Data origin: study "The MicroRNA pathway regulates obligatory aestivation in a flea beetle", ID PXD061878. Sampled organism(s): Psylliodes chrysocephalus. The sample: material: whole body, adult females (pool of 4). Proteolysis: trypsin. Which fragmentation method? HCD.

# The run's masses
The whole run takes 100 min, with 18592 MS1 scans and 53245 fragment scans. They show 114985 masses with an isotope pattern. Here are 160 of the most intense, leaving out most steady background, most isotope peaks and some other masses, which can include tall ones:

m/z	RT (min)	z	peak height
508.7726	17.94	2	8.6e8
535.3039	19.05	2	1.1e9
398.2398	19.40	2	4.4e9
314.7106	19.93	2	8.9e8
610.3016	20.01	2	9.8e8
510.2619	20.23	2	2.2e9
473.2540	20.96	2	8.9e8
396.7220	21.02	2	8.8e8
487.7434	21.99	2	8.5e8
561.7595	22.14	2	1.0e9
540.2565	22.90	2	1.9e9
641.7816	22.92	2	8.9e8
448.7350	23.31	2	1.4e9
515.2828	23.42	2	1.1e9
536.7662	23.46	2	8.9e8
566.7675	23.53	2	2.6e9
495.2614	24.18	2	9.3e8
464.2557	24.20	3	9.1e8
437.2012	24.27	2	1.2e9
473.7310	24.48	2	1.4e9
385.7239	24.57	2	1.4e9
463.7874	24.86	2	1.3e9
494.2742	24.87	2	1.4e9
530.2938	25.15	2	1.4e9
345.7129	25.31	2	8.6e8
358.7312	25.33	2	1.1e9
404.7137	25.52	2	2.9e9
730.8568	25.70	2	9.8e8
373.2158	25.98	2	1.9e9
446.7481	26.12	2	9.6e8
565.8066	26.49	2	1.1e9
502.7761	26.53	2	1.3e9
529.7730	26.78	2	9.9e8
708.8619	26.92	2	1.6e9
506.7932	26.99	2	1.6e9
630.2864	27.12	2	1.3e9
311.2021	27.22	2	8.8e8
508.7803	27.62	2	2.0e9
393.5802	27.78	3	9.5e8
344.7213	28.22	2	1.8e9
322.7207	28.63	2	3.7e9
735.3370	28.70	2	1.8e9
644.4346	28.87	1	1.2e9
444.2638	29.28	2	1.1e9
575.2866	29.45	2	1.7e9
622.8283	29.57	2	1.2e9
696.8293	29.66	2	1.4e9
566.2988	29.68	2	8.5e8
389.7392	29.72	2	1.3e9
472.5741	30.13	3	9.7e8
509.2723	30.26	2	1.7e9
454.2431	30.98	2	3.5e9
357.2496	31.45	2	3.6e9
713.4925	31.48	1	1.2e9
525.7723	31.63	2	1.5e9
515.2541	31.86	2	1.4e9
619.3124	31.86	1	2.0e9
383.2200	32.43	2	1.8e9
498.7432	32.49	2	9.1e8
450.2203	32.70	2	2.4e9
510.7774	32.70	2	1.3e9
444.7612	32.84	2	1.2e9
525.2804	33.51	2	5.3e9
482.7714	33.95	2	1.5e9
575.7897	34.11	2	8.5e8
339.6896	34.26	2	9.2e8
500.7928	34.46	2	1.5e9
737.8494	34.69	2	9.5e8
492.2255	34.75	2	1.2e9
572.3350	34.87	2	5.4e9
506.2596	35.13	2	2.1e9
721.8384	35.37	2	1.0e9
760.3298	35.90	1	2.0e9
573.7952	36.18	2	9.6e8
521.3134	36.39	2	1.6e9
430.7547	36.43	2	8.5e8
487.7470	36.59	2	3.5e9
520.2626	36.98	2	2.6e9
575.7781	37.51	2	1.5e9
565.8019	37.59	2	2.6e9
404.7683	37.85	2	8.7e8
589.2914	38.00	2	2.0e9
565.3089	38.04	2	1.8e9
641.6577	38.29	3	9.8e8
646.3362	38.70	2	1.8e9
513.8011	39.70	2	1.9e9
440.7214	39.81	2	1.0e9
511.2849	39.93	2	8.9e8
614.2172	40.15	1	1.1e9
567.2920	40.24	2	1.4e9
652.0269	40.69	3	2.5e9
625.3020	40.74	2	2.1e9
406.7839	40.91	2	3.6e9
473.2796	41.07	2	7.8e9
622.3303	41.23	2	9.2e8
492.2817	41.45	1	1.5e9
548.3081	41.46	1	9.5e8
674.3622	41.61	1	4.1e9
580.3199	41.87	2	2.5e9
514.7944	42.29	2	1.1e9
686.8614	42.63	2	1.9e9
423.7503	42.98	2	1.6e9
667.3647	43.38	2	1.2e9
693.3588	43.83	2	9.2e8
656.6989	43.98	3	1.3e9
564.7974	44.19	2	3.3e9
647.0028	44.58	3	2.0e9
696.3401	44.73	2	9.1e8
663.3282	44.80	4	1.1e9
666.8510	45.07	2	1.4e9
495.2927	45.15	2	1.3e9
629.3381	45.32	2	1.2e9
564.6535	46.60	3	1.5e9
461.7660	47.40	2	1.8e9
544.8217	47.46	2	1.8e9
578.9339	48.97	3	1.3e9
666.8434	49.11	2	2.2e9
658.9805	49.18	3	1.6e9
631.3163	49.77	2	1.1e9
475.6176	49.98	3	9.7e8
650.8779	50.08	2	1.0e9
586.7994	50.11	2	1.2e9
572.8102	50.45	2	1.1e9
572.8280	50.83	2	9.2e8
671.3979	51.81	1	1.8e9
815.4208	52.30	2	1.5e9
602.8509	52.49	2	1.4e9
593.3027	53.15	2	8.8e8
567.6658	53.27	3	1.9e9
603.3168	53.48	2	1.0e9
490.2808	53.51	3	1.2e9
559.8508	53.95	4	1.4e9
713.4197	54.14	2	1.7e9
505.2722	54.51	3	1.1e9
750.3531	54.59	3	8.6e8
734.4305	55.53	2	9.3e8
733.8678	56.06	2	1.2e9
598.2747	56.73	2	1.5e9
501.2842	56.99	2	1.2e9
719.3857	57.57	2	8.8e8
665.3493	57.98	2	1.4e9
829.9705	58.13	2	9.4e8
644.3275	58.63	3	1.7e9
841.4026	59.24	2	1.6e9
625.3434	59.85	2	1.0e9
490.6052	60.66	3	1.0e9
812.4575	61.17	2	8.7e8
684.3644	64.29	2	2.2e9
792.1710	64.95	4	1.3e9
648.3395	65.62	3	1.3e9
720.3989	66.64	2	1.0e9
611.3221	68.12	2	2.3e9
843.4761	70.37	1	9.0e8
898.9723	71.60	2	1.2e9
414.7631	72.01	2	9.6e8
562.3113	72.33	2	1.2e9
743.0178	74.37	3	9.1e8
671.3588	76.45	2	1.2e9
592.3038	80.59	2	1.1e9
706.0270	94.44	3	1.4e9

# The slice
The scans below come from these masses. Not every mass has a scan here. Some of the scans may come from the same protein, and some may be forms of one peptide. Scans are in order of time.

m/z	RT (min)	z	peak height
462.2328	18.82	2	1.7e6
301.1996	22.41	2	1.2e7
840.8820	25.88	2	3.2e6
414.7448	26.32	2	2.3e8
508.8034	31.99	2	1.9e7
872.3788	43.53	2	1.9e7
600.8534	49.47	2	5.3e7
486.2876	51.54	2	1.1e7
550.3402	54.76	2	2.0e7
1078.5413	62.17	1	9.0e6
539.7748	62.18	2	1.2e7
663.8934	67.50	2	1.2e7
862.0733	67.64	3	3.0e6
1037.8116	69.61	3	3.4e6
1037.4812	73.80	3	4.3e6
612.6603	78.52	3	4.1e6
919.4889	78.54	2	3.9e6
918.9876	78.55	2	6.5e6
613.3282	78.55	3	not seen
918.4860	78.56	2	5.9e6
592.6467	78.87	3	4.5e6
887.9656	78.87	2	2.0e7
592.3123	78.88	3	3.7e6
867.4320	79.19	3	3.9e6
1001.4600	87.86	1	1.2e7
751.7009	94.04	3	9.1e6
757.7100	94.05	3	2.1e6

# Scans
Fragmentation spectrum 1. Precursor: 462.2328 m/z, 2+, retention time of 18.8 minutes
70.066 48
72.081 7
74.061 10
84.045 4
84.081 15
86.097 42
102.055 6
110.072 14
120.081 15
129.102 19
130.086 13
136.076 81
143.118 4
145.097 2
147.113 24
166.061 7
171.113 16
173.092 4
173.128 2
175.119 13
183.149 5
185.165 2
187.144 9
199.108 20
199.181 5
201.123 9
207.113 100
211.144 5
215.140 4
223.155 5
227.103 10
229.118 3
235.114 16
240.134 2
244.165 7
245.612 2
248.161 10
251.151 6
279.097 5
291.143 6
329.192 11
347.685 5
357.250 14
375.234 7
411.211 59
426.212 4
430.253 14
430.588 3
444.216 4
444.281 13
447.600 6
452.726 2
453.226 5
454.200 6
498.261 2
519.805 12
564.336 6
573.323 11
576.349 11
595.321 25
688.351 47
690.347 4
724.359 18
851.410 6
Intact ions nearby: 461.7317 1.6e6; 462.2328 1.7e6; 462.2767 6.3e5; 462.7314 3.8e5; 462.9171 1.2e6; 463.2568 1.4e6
Matches:
#1 TPEGYSIR with an M+1 precursor (prob. 0.90)
Source protein: SET domain-containing protein (PSYICH_LOCUS5803, A0A9P0CRW8)
Assignments:
70.066 Imm-P
74.061 a1
84.045 Imm-E-H2O
86.097 Imm-L/I
102.055 Imm-E
136.076 Imm-Y
171.113 a2
175.119 y1
199.108 b2
375.234 y3
411.211 y7^2+
452.726 precursor-H2O^2+
453.226 precursor-NH3^2+
595.321 y5
724.359 y6

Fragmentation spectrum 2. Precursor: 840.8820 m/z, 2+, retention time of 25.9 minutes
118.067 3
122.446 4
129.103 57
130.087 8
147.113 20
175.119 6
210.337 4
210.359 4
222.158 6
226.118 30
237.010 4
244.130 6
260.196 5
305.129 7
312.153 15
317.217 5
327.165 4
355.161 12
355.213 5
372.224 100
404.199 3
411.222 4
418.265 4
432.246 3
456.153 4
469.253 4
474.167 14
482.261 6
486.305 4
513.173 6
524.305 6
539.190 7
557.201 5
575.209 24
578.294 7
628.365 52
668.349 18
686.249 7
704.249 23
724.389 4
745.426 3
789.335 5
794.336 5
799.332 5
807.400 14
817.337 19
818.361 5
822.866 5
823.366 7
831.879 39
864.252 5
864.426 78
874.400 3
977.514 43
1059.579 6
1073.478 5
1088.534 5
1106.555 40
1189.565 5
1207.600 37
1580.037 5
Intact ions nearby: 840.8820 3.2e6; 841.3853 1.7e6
Matches:
#1 C(+39.99)SDKTELGTQC(+57.02)GTLK (prob. 0.70)
Source protein: SET domain-containing protein (PSYICH_LOCUS5803, A0A9P0CRW8), if the peptide is right
Assignments:
129.103 y1-H2O
130.087 y1-NH3
147.113 y1
244.130 internal-DK
260.196 y2
404.199 y7^2+
418.265 y4
456.153 b4-H2O
474.167 b4
557.201 b5-H2O
575.209 b5
578.294 y5
668.349 y12^2+
686.249 b6-H2O
704.249 b6
799.332 b7-H2O
807.400 y7
817.337 b7
831.879 precursor-H2O^2+
864.426 y8
977.514 y9
1088.534 y10-H2O
1106.555 y10
1189.565 y11-H2O
1207.600 y11

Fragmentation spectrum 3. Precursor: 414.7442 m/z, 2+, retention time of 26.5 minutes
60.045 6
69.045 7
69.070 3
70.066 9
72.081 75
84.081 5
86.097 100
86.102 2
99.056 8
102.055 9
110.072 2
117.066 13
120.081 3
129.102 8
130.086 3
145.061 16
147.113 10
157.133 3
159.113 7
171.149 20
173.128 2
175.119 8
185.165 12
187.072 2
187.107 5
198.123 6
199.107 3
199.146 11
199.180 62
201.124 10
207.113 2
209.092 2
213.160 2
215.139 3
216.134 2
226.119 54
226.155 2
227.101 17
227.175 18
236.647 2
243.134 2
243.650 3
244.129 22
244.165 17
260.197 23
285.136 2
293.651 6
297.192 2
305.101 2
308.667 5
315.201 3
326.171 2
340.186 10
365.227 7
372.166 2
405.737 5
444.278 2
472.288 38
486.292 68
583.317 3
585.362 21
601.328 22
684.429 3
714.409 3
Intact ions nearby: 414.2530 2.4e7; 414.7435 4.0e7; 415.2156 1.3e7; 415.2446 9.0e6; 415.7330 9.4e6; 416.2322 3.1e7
Matches:
#1 KDVPELK (prob. 0.80)
Source protein: Nuclear pore complex protein Nup85 (PSYICH_LOCUS12639, A0A9P0D753), if the peptide is right
Assignments:
70.066 Imm-P
72.081 Imm-V
84.081 Imm-K-NH3
86.097 Imm-L/I
102.055 Imm-E
129.102 y1-H2O
130.086 y1-NH3
147.113 y1
215.139 internal-EL-CO
216.134 a2
226.119 b2-H2O
227.101 b2-NH3
243.134 internal-EL
243.650 y4^2+
244.129 b2
260.197 y2
315.201 a3
326.171 b3-NH3
340.186 internal-PEL
405.737 precursor-H2O^2+
486.292 y4
585.362 y5

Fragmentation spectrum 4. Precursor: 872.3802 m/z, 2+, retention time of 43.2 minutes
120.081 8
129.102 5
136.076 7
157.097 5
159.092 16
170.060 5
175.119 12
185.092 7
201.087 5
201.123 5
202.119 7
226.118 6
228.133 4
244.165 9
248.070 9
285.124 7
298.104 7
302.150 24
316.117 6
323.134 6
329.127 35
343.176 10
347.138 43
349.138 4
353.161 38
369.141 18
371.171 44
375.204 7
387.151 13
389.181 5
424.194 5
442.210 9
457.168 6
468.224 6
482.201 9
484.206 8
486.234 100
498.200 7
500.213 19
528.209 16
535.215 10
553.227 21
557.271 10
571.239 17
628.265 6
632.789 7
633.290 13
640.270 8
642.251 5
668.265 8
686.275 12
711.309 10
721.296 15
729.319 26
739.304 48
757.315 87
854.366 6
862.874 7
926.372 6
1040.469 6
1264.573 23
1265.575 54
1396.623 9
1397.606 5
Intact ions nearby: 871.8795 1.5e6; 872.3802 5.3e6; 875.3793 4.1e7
Matches:
#1 C(+57.02)SVMPQLNEC(+57.02)FNSR with an M+2 precursor (prob. 0.65)
Source protein: Uncharacterized protein (PSYICH_LOCUS14927, A0A9P0GJF9), if the peptide is right
Assignments:
120.081 Imm-F
175.119 y1
248.070 b2
329.127 b3-H2O
347.138 b3
632.789 y10^2+
633.290 y10^2+ isotope
926.372 y7
1264.573 y10
1265.575 y10 isotope

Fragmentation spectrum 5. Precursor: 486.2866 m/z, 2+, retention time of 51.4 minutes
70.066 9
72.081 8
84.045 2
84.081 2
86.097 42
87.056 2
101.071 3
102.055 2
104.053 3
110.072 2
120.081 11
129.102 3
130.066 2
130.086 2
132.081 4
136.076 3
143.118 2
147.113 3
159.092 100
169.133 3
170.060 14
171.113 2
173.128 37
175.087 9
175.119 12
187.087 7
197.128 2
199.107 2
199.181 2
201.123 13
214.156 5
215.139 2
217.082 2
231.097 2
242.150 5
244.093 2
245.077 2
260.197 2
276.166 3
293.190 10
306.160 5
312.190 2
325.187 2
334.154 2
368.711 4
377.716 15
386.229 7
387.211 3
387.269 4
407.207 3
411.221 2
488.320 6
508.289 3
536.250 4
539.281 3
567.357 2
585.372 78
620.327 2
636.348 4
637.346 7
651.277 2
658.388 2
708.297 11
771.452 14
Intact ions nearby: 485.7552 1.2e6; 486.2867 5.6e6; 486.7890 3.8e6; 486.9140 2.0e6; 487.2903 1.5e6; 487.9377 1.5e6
Matches:
#1 SLWPTLVR (prob. 0.98)
Source protein: SET domain-containing protein (PSYICH_LOCUS5803, A0A9P0CRW8)
Assignments:
70.066 Imm-P
72.081 Imm-V
86.097 Imm-L/I
159.092 Imm-W
171.113 internal-PT-CO
173.128 a2
175.119 y1
197.128 internal-TL-H2O
199.107 internal-PT
201.123 b2
215.139 internal-TL
293.190 y5^2+
312.190 internal-PTL
377.716 y6-NH3^2+
386.229 y6^2+
387.269 y3
488.320 y4
567.357 y5-H2O
585.372 y5
771.452 y6

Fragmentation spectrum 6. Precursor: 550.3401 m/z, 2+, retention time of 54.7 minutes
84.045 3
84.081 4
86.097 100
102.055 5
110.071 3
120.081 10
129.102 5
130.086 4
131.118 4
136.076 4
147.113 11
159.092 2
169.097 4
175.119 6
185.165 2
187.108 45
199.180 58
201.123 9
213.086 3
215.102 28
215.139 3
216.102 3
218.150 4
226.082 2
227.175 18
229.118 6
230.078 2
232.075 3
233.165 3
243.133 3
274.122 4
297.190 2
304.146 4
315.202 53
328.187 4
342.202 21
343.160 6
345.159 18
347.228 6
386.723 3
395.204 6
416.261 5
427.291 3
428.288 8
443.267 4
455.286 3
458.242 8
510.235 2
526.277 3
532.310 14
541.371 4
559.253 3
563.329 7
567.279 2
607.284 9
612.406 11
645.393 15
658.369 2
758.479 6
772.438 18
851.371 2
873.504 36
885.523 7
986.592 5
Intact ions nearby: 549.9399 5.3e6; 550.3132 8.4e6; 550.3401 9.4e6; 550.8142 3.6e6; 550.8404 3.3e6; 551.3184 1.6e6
Matches:
#1 IIDILGQSLK (prob. 0.99)
Source protein: SET domain-containing protein (PSYICH_LOCUS5803, A0A9P0CRW8)
Assignments:
84.045 Imm-Q-NH3
84.081 Imm-K-NH3
86.097 Imm-L/I
129.102 y1-H2O
130.086 y1-NH3
147.113 y1
199.180 a2
201.123 internal-SL
227.175 b2
229.118 internal-ID
342.202 b3
347.228 y3
427.291 a4
455.286 b4
532.310 y5
645.393 y6
758.479 y7
873.504 y8
986.592 y9

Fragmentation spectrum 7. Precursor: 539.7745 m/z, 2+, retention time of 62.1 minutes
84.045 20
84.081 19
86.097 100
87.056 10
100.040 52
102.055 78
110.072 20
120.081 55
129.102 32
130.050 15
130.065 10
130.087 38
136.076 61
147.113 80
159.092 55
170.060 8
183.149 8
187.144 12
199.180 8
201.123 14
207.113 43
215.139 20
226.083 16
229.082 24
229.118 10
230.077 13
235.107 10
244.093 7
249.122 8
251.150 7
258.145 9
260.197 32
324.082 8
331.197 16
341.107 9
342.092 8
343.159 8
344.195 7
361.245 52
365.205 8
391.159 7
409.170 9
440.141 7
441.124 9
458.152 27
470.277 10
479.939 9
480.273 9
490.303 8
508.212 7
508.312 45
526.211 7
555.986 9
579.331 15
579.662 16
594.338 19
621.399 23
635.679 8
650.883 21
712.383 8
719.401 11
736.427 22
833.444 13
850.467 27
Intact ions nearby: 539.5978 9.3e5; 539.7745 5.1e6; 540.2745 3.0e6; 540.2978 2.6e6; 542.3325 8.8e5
Matches:
#1 (+42.01)-GENDLFTIK (prob. 0.99)
Source protein: SET domain-containing protein (PSYICH_LOCUS5803, A0A9P0CRW8)
Assignments:
84.045 Imm-E-H2O
84.081 Imm-K-NH3
86.097 Imm-L/I
87.056 Imm-N
100.040 b1
102.055 Imm-E
120.081 Imm-F
129.102 y1-H2O
130.087 y1-NH3
147.113 y1
187.144 internal-TI-CO
201.123 internal-DL-CO
215.139 internal-TI
226.083 internal-EN-H2O
229.082 b2
229.118 internal-DL
230.077 internal-ND
244.093 internal-EN
249.122 internal-FT
260.197 y2
343.159 internal-NDL
361.245 y3
440.141 b4-H2O
441.124 b4-NH3
458.152 b4
490.303 y4-H2O
508.312 y4
621.399 y5
719.401 y6-NH3
736.427 y6
833.444 y7-NH3
850.467 y7

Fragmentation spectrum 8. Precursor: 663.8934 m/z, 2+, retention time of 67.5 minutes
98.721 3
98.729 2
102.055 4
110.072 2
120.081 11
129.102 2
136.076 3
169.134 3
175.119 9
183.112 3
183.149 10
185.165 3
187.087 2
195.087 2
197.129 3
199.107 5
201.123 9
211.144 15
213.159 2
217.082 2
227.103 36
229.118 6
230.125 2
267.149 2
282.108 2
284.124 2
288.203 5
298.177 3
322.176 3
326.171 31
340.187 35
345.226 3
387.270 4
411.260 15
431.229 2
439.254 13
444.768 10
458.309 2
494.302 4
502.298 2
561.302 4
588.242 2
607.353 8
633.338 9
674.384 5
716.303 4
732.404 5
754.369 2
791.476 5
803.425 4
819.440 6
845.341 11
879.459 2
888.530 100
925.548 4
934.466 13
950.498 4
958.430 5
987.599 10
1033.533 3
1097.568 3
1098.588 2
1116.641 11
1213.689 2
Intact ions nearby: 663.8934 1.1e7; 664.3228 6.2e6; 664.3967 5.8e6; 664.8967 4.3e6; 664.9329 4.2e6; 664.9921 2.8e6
Matches:
#1 LPEVPGYLIGLR (prob. 0.99)
Source protein: Outer dense fiber protein 3 (PSYICH_LOCUS5711, A0A9P0G7H2)
Assignments:
102.055 Imm-E
136.076 Imm-Y
169.134 internal-VP-CO
175.119 y1
183.149 a2
197.129 internal-VP
199.107 internal-PE-CO
201.123 internal-EV-CO
211.144 b2
227.103 internal-PE
229.118 internal-EV
288.203 y2
322.176 b3-H2O
326.171 internal-PEV
340.187 b3
345.226 y3
411.260 a4
431.229 internal-PGYL
439.254 b4
444.768 y8^2+
458.309 y4
494.302 y9^2+
607.353 y11^2+
791.476 y7
888.530 y8
987.599 y9
1116.641 y10
1213.689 y11

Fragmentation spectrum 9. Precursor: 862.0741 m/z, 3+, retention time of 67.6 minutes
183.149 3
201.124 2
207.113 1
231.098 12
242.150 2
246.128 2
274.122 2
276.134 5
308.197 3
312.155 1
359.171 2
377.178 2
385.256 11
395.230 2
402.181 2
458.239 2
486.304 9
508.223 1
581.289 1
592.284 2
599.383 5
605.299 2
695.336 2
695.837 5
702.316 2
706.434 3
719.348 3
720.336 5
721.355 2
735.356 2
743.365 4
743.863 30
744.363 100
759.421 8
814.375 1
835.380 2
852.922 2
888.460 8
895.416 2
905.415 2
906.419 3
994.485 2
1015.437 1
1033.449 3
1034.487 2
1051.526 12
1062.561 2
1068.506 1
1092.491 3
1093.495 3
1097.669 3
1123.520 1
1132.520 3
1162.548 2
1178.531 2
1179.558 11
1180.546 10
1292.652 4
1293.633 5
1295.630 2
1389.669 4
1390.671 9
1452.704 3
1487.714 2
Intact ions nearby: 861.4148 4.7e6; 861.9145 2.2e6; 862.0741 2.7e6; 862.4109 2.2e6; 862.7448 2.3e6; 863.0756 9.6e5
Matches:
#1 FQTVEDPSEVC(+57.02)LQYEC(+57.02)ITPLR (prob. 0.99)
Source protein: SET domain-containing protein (PSYICH_LOCUS5803, A0A9P0CRW8)
Assignments:
276.134 b2
359.171 b3-H2O
377.178 b3
385.256 y3
402.181 internal-C(+57.02)LQ
458.239 b4-H2O
486.304 y4
581.289 y9-H2O^2+
599.383 y5
605.299 b5
702.316 b6-H2O
759.421 y6
888.460 y7
1015.437 b9-H2O
1033.449 b9
1034.487 y8-NH3
1051.526 y8
1132.520 b10
1162.548 y9-NH3
1292.652 y10
1452.704 y11

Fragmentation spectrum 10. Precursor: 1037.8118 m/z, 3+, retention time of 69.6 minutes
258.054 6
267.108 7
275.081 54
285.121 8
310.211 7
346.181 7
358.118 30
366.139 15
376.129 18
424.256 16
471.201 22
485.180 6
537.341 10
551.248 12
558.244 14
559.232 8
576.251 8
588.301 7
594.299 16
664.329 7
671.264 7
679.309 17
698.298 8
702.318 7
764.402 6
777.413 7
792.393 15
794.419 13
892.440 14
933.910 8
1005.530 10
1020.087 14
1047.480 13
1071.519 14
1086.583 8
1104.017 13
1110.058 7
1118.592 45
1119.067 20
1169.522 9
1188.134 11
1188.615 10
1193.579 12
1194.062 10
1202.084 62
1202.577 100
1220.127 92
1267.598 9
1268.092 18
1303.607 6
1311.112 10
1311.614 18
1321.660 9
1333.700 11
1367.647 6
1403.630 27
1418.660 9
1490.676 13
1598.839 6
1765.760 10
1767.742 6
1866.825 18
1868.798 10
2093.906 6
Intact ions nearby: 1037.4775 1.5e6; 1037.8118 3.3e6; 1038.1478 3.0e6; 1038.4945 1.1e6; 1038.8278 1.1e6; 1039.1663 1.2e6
Matches:
#1 NC(+57.02)TLSMPVINITGSMSPHMEDTVTFNGR with an M+2 precursor (prob. 0.99)
Source protein: Protein NDRG3 (PSYICH_LOCUS13219, A0A9P0GER7)
Assignments:
258.054 b2-NH3
275.081 b2
310.211 internal-PVI
346.181 y3
358.118 b3-H2O
376.129 b3
424.256 internal-PVIN
471.201 b4-H2O
537.341 internal-PVINI
558.244 b5-H2O
576.251 b5
594.299 y5
702.318 y12^2+
794.419 y7
933.910 y17^2+
1047.480 y19^2+
1104.017 y20^2+
1169.522 y10
1193.579 y22-NH3^2+
1202.084 y22^2+
1202.577 y22^2+ isotope
1267.598 y23^2+
1268.092 y23^2+ isotope
1311.112 y24^2+
1311.614 y24^2+ isotope
1367.647 y25^2+
1403.630 y12
1490.676 y13
1765.760 y16
1866.825 y17
2093.906 y19

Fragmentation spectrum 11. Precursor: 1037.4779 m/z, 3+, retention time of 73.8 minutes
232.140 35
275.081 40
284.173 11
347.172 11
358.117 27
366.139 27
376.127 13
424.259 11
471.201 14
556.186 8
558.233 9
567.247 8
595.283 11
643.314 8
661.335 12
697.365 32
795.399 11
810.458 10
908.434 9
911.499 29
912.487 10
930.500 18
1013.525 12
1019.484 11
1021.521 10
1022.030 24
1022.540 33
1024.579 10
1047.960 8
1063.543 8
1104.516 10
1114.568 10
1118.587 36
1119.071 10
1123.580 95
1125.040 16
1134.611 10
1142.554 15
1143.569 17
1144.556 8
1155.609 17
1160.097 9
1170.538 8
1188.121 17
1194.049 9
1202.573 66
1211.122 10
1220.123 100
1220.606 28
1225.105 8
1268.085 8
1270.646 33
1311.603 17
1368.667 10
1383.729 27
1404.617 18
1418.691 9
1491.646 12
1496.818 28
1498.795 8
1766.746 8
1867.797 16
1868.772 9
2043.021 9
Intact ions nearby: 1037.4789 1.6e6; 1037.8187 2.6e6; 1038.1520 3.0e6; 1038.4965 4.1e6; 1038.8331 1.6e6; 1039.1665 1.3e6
Matches:
#1 NC(+57.02)TLSMPVINITGSMSPHMEDTVTFN(+0.98)GR (prob. 0.98)
Source protein: Protein NDRG3 (PSYICH_LOCUS13219, A0A9P0GER7)
Assignments:
232.140 y2
275.081 b2
347.172 y3
358.117 b3-H2O
376.127 b3
471.201 b4-H2O
558.233 b5-H2O
595.283 y5
795.399 y7
1047.960 y19^2+
1104.516 y20^2+
1194.049 y22-NH3^2+
1202.573 y22^2+
1268.085 y23^2+
1311.603 y24^2+
1404.617 y12
1491.646 y13
1766.746 y16
1867.797 y17

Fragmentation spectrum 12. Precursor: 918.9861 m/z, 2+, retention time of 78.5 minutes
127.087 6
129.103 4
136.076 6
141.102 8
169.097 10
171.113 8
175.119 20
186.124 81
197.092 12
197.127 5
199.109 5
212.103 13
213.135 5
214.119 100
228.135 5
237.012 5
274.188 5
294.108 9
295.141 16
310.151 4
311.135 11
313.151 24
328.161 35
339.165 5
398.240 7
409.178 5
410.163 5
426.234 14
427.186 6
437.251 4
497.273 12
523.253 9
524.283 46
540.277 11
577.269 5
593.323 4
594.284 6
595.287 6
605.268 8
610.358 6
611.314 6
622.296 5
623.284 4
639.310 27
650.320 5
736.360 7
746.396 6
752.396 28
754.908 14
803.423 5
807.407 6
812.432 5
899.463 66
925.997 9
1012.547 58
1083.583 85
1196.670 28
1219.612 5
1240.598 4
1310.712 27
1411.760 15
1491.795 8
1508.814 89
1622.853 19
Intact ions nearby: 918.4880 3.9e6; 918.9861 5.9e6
Matches:
#1 NVNPTNLALFIDSYVR with an M+1 precursor (prob. 0.99)
Source protein: Protein NDRG3 (PSYICH_LOCUS13219, A0A9P0GER7)
Assignments:
136.076 Imm-Y
171.113 internal-PT-CO
175.119 y1
186.124 a2
197.092 b2-NH3
199.109 internal-PT
212.103 internal-NP
214.119 b2
228.135 internal-NL
274.188 y2
295.141 internal-NPT-H2O
310.151 b3-H2O
311.135 b3-NH3
313.151 internal-NPT
328.161 b3
426.234 internal-PTNL
437.251 y3
497.273 internal-PTNLA
524.283 y4
610.358 internal-PTNLAL
622.296 b6-H2O
623.284 b6-NH3
639.310 y5
736.360 b7-NH3
746.396 y13-NH3^2+
752.396 y6
754.908 y13^2+
803.423 y14-NH3^2+
807.407 b8-NH3
899.463 y7
1012.547 y8
1083.583 y9
1196.670 y10
1310.712 y11
1411.760 y12
1491.795 y13-NH3
1508.814 y13
1622.853 y14

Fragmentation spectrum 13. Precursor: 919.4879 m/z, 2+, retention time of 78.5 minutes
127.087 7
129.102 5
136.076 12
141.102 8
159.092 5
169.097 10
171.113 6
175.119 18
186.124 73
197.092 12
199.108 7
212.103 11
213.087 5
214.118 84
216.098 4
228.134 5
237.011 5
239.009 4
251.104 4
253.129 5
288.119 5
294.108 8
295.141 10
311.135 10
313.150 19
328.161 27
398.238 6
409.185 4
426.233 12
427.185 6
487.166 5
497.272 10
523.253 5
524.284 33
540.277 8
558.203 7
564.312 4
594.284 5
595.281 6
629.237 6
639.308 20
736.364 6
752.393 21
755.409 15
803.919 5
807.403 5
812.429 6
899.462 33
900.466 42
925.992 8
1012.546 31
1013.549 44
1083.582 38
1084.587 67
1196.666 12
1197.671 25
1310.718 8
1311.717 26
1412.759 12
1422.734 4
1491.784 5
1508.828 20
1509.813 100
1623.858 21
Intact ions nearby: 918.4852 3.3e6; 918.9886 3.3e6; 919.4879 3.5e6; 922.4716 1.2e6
Matches:
#1 NVNPTNLALFIDSYVR with an M+2 precursor (prob. 0.50)
#2 NVNPTN(+0.98)LALFIDSYVR with an M+1 precursor (prob. 0.50)
Either deamidation, or the instrument picked a heavier isotope.
Source protein: Protein NDRG3 (PSYICH_LOCUS13219, A0A9P0GER7)
Assignments, taking the likeliest candidate:
136.076 Imm-Y
171.113 internal-PT-CO
175.119 y1
186.124 a2
197.092 b2-NH3
199.108 internal-PT
212.103 internal-NP
214.118 b2
216.098 internal-TN
228.134 internal-NL
251.104 internal-SY
295.141 internal-NPT-H2O
311.135 b3-NH3
313.150 internal-NPT
328.161 b3
426.233 internal-PTNL
497.272 internal-PTNLA
524.284 y4
639.308 y5
736.364 b7-NH3
752.393 y6
807.403 b8-NH3
899.462 y7
900.466 y7 isotope
1012.546 y8
1013.549 y8 isotope
1083.582 y9
1084.587 b10
1196.666 y10
1197.671 b11
1310.718 y11
1311.717 y11 isotope
1491.784 y13-NH3

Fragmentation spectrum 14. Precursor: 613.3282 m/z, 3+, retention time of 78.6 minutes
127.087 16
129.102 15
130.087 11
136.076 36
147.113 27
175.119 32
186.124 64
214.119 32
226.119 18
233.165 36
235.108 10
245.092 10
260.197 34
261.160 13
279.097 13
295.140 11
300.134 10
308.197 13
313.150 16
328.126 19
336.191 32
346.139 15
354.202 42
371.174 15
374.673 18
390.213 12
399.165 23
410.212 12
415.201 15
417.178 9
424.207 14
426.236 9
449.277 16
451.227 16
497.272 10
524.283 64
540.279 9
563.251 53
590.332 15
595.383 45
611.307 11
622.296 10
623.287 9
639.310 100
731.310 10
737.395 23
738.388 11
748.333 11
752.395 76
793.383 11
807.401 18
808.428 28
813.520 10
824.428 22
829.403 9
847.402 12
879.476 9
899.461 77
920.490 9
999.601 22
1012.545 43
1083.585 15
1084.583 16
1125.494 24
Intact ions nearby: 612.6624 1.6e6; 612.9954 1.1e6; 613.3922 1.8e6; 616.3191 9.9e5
Matches:
#1 NVNPTNLALFIDSYVR with an M+2 precursor (prob. 0.99)
Source protein: Protein NDRG3 (PSYICH_LOCUS13219, A0A9P0GER7)
Assignments:
136.076 Imm-Y
175.119 y1
186.124 a2
214.119 b2
233.165 internal-LF-CO
261.160 internal-LF
295.140 internal-NPT-H2O
313.150 internal-NPT
426.236 internal-PTNL
497.272 internal-PTNLA
524.283 y4
622.296 b6-H2O
639.310 y5
752.395 y6
807.401 b8-NH3
824.428 b8
899.461 y7
920.490 b9-NH3
1012.545 y8
1083.585 y9
1084.583 b10

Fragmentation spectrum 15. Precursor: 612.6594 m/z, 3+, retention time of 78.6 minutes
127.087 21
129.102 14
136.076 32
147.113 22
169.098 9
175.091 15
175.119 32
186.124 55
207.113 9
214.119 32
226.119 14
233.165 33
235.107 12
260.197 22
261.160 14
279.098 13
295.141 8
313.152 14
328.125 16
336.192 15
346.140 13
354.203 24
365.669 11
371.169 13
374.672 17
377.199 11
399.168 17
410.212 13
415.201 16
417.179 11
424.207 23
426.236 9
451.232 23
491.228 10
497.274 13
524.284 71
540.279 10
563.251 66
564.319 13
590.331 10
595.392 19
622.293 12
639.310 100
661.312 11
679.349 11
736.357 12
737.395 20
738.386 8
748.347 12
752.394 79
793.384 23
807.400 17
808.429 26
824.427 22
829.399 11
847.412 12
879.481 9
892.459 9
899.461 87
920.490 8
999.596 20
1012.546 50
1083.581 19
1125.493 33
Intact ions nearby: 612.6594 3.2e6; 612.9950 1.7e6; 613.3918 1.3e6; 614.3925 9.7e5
Matches:
#1 NVNPTNLALFIDSYVR (prob. 0.99)
Source protein: Protein NDRG3 (PSYICH_LOCUS13219, A0A9P0GER7)
Assignments:
136.076 Imm-Y
175.119 y1
186.124 a2
214.119 b2
233.165 internal-LF-CO
261.160 internal-LF
295.141 internal-NPT-H2O
313.152 internal-NPT
426.236 internal-PTNL
497.274 internal-PTNLA
524.284 y4
622.293 b6-H2O
639.310 y5
736.357 b7-NH3
752.394 y6
807.400 b8-NH3
824.427 b8
899.461 y7
920.490 b9-NH3
1012.546 y8
1083.581 y9

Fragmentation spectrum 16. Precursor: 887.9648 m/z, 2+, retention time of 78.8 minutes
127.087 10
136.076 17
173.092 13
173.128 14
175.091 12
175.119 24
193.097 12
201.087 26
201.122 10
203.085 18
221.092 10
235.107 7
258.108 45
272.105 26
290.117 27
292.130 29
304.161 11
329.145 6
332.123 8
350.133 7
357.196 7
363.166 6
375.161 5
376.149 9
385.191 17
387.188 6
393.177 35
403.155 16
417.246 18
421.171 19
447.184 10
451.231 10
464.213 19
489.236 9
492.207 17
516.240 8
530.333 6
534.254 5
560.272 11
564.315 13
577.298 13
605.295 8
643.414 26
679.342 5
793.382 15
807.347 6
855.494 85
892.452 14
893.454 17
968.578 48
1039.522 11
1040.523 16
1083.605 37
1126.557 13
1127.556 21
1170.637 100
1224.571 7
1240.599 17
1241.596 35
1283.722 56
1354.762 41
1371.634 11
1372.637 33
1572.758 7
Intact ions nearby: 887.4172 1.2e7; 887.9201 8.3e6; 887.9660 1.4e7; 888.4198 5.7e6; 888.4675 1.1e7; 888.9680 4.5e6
Matches:
#1 AEGYALSDLPDLILER (prob. 0.99)
Source protein: SET domain-containing protein (PSYICH_LOCUS5803, A0A9P0CRW8)
Assignments:
136.076 Imm-Y
173.092 a2
173.128 internal-LS-CO
175.119 y1
193.097 internal-GY-CO
201.087 b2
201.122 internal-LS
221.092 internal-GY
235.107 internal-YA
258.108 b3
292.130 internal-GYA
304.161 y2
332.123 internal-EGY-H2O
350.133 internal-EGY
387.188 internal-ALSD
393.177 a4
417.246 y3
421.171 b4
464.213 a5
492.207 b5
530.333 y4
577.298 a6
605.295 b6
643.414 y5
807.347 b8
855.494 y7
968.578 y8
1083.605 y9
1170.637 y10
1283.722 y11
1354.762 y12

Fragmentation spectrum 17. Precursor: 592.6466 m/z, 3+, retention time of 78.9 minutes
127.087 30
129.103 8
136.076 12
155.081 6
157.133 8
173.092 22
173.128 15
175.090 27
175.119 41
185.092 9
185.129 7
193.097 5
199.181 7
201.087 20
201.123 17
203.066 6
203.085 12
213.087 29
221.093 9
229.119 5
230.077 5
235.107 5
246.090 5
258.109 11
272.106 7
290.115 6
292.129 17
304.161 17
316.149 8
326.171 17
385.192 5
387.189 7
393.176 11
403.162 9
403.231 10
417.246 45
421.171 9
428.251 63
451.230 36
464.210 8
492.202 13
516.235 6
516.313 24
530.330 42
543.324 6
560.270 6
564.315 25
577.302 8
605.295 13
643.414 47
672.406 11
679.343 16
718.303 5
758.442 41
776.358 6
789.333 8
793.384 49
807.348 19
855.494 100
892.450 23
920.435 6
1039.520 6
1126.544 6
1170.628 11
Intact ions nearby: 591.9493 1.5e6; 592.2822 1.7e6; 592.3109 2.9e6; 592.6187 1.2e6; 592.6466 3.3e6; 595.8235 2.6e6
Matches:
#1 AEGYALSDLPDLILER with an M+1 precursor (prob. 0.99)
Source protein: SET domain-containing protein (PSYICH_LOCUS5803, A0A9P0CRW8)
Assignments:
136.076 Imm-Y
157.133 internal-AL-CO
173.092 a2
173.128 internal-LS-CO
175.119 y1
185.092 internal-PD-CO
185.129 internal-AL
193.097 internal-GY-CO
201.087 b2
201.123 internal-LS
203.066 internal-SD
213.087 internal-PD
221.093 internal-GY
229.119 internal-DL
235.107 internal-YA
258.109 b3
292.129 internal-GYA
304.161 y2
316.149 internal-LSD
326.171 internal-DLP
387.189 internal-ALSD
393.176 a4
403.162 b4-H2O
417.246 y3
421.171 b4
428.251 y7^2+
530.330 y4
577.302 y10-NH3^2+
605.295 b6
643.414 y5
758.442 y6
789.333 b8-H2O
807.348 b8
855.494 y7
920.435 b9
1170.628 y10

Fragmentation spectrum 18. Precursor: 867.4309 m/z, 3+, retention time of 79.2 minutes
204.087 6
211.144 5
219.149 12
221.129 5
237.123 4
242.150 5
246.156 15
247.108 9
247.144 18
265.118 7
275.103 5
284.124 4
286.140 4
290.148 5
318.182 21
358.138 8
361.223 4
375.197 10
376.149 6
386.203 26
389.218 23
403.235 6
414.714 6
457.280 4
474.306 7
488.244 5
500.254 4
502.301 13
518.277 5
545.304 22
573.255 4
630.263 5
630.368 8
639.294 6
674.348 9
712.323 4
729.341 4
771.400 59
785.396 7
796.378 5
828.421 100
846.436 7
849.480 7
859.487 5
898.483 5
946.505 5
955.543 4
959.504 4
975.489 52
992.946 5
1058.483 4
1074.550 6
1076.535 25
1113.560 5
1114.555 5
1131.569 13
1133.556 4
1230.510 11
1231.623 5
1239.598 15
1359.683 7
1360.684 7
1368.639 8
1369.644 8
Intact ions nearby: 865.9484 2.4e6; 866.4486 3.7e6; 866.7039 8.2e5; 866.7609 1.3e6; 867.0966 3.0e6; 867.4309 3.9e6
Matches:
#1 VFAAIQTDLDGVEYTFGPEGIEAR with an M+2 precursor (prob. 0.99)
Source protein: SET domain-containing protein (PSYICH_LOCUS5803, A0A9P0CRW8)
Assignments:
219.149 a2
237.123 internal-YT-CO
242.150 internal-IQ
246.156 y2
247.108 internal-YT-H2O
247.144 b2
265.118 internal-YT
284.124 internal-GPE
286.140 internal-LDG
290.148 internal-FAA
318.182 b3
361.223 a4
375.197 y3
386.203 y7^2+
389.218 b4
403.235 internal-FAAI
414.714 y8^2+
474.306 a5
488.244 y9^2+
502.301 b5
545.304 y5
630.368 b6
674.348 y6
771.400 y7
828.421 y8
846.436 b8
975.489 y9
1074.550 b10
1076.535 y10
1113.560 b11-H2O
1114.555 b11-H2O isotope
1131.569 b11
1239.598 y11
1359.683 b13
1360.684 b13 isotope
1368.639 y12
1369.644 y12 isotope

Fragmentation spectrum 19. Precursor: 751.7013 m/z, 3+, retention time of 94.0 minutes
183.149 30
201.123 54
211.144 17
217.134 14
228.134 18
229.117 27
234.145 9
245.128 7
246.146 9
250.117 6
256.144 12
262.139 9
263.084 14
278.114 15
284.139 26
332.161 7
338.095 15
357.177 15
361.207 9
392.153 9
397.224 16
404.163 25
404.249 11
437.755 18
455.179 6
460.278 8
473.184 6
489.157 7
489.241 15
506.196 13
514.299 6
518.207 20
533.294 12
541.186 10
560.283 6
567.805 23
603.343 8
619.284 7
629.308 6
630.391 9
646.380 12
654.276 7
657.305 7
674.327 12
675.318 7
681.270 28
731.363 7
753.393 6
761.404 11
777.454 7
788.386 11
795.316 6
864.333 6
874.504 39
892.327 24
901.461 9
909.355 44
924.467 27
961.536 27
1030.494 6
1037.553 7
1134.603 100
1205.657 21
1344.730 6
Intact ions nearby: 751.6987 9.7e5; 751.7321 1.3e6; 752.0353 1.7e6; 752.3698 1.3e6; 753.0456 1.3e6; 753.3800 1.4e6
Matches:
#1 C(+39.99)FLNYNNPLPLYDIEGISK (prob. 0.70)
Source protein: Uncharacterized protein (PSYICH_LOCUS14927, A0A9P0GJF9), if the peptide is right
Assignments:
234.145 y2
263.084 a2
404.163 b3
404.249 y4
506.196 internal-NYNN
518.207 b4
533.294 y5
567.805 y10^2+
646.380 y6
681.270 b5
731.363 internal-PLYDIE
761.404 y7
795.316 b6
892.327 b7-NH3
909.355 b7
924.467 y8
1037.553 y9
1134.603 y10
1344.730 y12

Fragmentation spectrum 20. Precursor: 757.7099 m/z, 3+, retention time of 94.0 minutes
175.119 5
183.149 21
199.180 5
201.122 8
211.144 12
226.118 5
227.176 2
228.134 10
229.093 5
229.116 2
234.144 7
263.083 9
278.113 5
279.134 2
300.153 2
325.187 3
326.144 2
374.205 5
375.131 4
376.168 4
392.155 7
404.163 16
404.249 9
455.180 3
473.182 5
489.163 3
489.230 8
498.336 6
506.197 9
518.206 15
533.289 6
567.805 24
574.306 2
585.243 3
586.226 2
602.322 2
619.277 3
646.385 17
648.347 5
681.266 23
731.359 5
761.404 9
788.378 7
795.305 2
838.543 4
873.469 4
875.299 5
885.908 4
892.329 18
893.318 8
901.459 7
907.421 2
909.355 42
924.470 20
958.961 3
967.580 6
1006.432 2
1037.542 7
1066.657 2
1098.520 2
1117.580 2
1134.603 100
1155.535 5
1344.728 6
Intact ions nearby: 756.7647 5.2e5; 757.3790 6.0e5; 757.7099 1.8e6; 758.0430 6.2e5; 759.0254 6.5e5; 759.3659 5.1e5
Matches:
#1 C(+57.02)FLNYNNPLPLYDIEGISK with an M+1 precursor (prob. 0.95)
Source protein: Uncharacterized protein (PSYICH_LOCUS14927, A0A9P0GJF9)
Assignments:
183.149 internal-PL-CO
201.122 internal-IS
211.144 internal-PL
228.134 internal-LN
229.093 internal-NN
229.116 internal-DI
234.144 y2
278.113 internal-NY
300.153 internal-IEG
325.187 internal-NPL
326.144 internal-NNP
374.205 internal-PLY
392.155 internal-NYN
404.249 y4
489.230 internal-PLYD
506.197 internal-NYNN
518.206 b4-NH3
533.289 y5
567.805 y10^2+
646.385 y6
681.266 b5-NH3
731.359 internal-PLYDIE
761.404 y7
795.305 b6-NH3
909.355 b7-NH3
924.470 y8
1037.542 y9
1117.580 y10-NH3
1134.603 y10
1344.728 y12

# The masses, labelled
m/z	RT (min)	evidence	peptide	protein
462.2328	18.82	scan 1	TPEGYSIR with an M+1 precursor	SET domain-containing protein (A0A9P0CRW8)
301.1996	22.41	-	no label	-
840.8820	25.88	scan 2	C(+39.99)SDKTELGTQC(+57.02)GTLK (uncertain)	SET domain-containing protein (A0A9P0CRW8), if the peptide is right
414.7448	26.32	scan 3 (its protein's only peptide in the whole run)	KDVPELK (uncertain)	Nuclear pore complex protein Nup85 (A0A9P0D753), if the peptide is right (rests on one peptide)
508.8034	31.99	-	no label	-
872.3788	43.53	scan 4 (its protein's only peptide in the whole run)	C(+57.02)SVMPQLNEC(+57.02)FNSR with an M+2 precursor (uncertain)	Uncharacterized protein (A0A9P0GJF9), if the peptide is right (rests on one peptide)
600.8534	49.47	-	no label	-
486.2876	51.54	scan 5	SLWPTLVR	SET domain-containing protein (A0A9P0CRW8)
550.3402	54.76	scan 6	IIDILGQSLK	SET domain-containing protein (A0A9P0CRW8)
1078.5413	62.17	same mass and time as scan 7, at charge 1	(+42.01)-GENDLFTIK	SET domain-containing protein (A0A9P0CRW8)
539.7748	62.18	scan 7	(+42.01)-GENDLFTIK	SET domain-containing protein (A0A9P0CRW8)
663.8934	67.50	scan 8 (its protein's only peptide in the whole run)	LPEVPGYLIGLR	Outer dense fiber protein 3 (A0A9P0G7H2) (rests on one peptide)
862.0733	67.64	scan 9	FQTVEDPSEVC(+57.02)LQYEC(+57.02)ITPLR	SET domain-containing protein (A0A9P0CRW8)
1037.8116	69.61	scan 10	NC(+57.02)TLSMPVINITGSMSPHMEDTVTFNGR with an M+2 precursor	Protein NDRG3 (A0A9P0GER7)
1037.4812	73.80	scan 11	NC(+57.02)TLSMPVINITGSMSPHMEDTVTFN(+0.98)GR	Protein NDRG3 (A0A9P0GER7)
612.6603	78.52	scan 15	NVNPTNLALFIDSYVR	Protein NDRG3 (A0A9P0GER7)
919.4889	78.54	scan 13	NVNPTNLALFIDSYVR with an M+2 precursor (uncertain)	Protein NDRG3 (A0A9P0GER7)
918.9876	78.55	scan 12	NVNPTNLALFIDSYVR with an M+1 precursor	Protein NDRG3 (A0A9P0GER7)
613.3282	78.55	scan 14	NVNPTNLALFIDSYVR with an M+2 precursor	Protein NDRG3 (A0A9P0GER7)
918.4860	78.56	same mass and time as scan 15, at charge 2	NVNPTNLALFIDSYVR	Protein NDRG3 (A0A9P0GER7)
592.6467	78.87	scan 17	AEGYALSDLPDLILER with an M+1 precursor	SET domain-containing protein (A0A9P0CRW8)
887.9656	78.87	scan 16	AEGYALSDLPDLILER	SET domain-containing protein (A0A9P0CRW8)
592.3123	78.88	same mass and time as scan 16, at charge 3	AEGYALSDLPDLILER	SET domain-containing protein (A0A9P0CRW8)
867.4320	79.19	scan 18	VFAAIQTDLDGVEYTFGPEGIEAR with an M+2 precursor	SET domain-containing protein (A0A9P0CRW8)
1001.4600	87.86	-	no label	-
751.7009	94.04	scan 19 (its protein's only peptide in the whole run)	C(+39.99)FLNYNNPLPLYDIEGISK (uncertain)	Uncharacterized protein (A0A9P0GJF9), if the peptide is right (rests on one peptide)
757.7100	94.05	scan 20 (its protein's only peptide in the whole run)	C(+57.02)FLNYNNPLPLYDIEGISK with an M+1 precursor	Uncharacterized protein (A0A9P0GJF9) (rests on one peptide)

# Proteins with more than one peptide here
- Scans 1, 5, 6, 7, 9, 16, 17 and 18: 7 peptides of SET domain-containing protein (PSYICH_LOCUS5803, A0A9P0CRW8). These scans cover residues 2-10, 95-115, 188-195, 250-257, 326-349, 381-396 and 455-464 of its 500 residues. Scan 2 may belong here too.
- Scans 10, 11, 12, 13, 14 and 15: 2 peptides of Protein NDRG3 (PSYICH_LOCUS13219, A0A9P0GER7). These scans cover residues 328-343 and 360-387 of its 436 residues.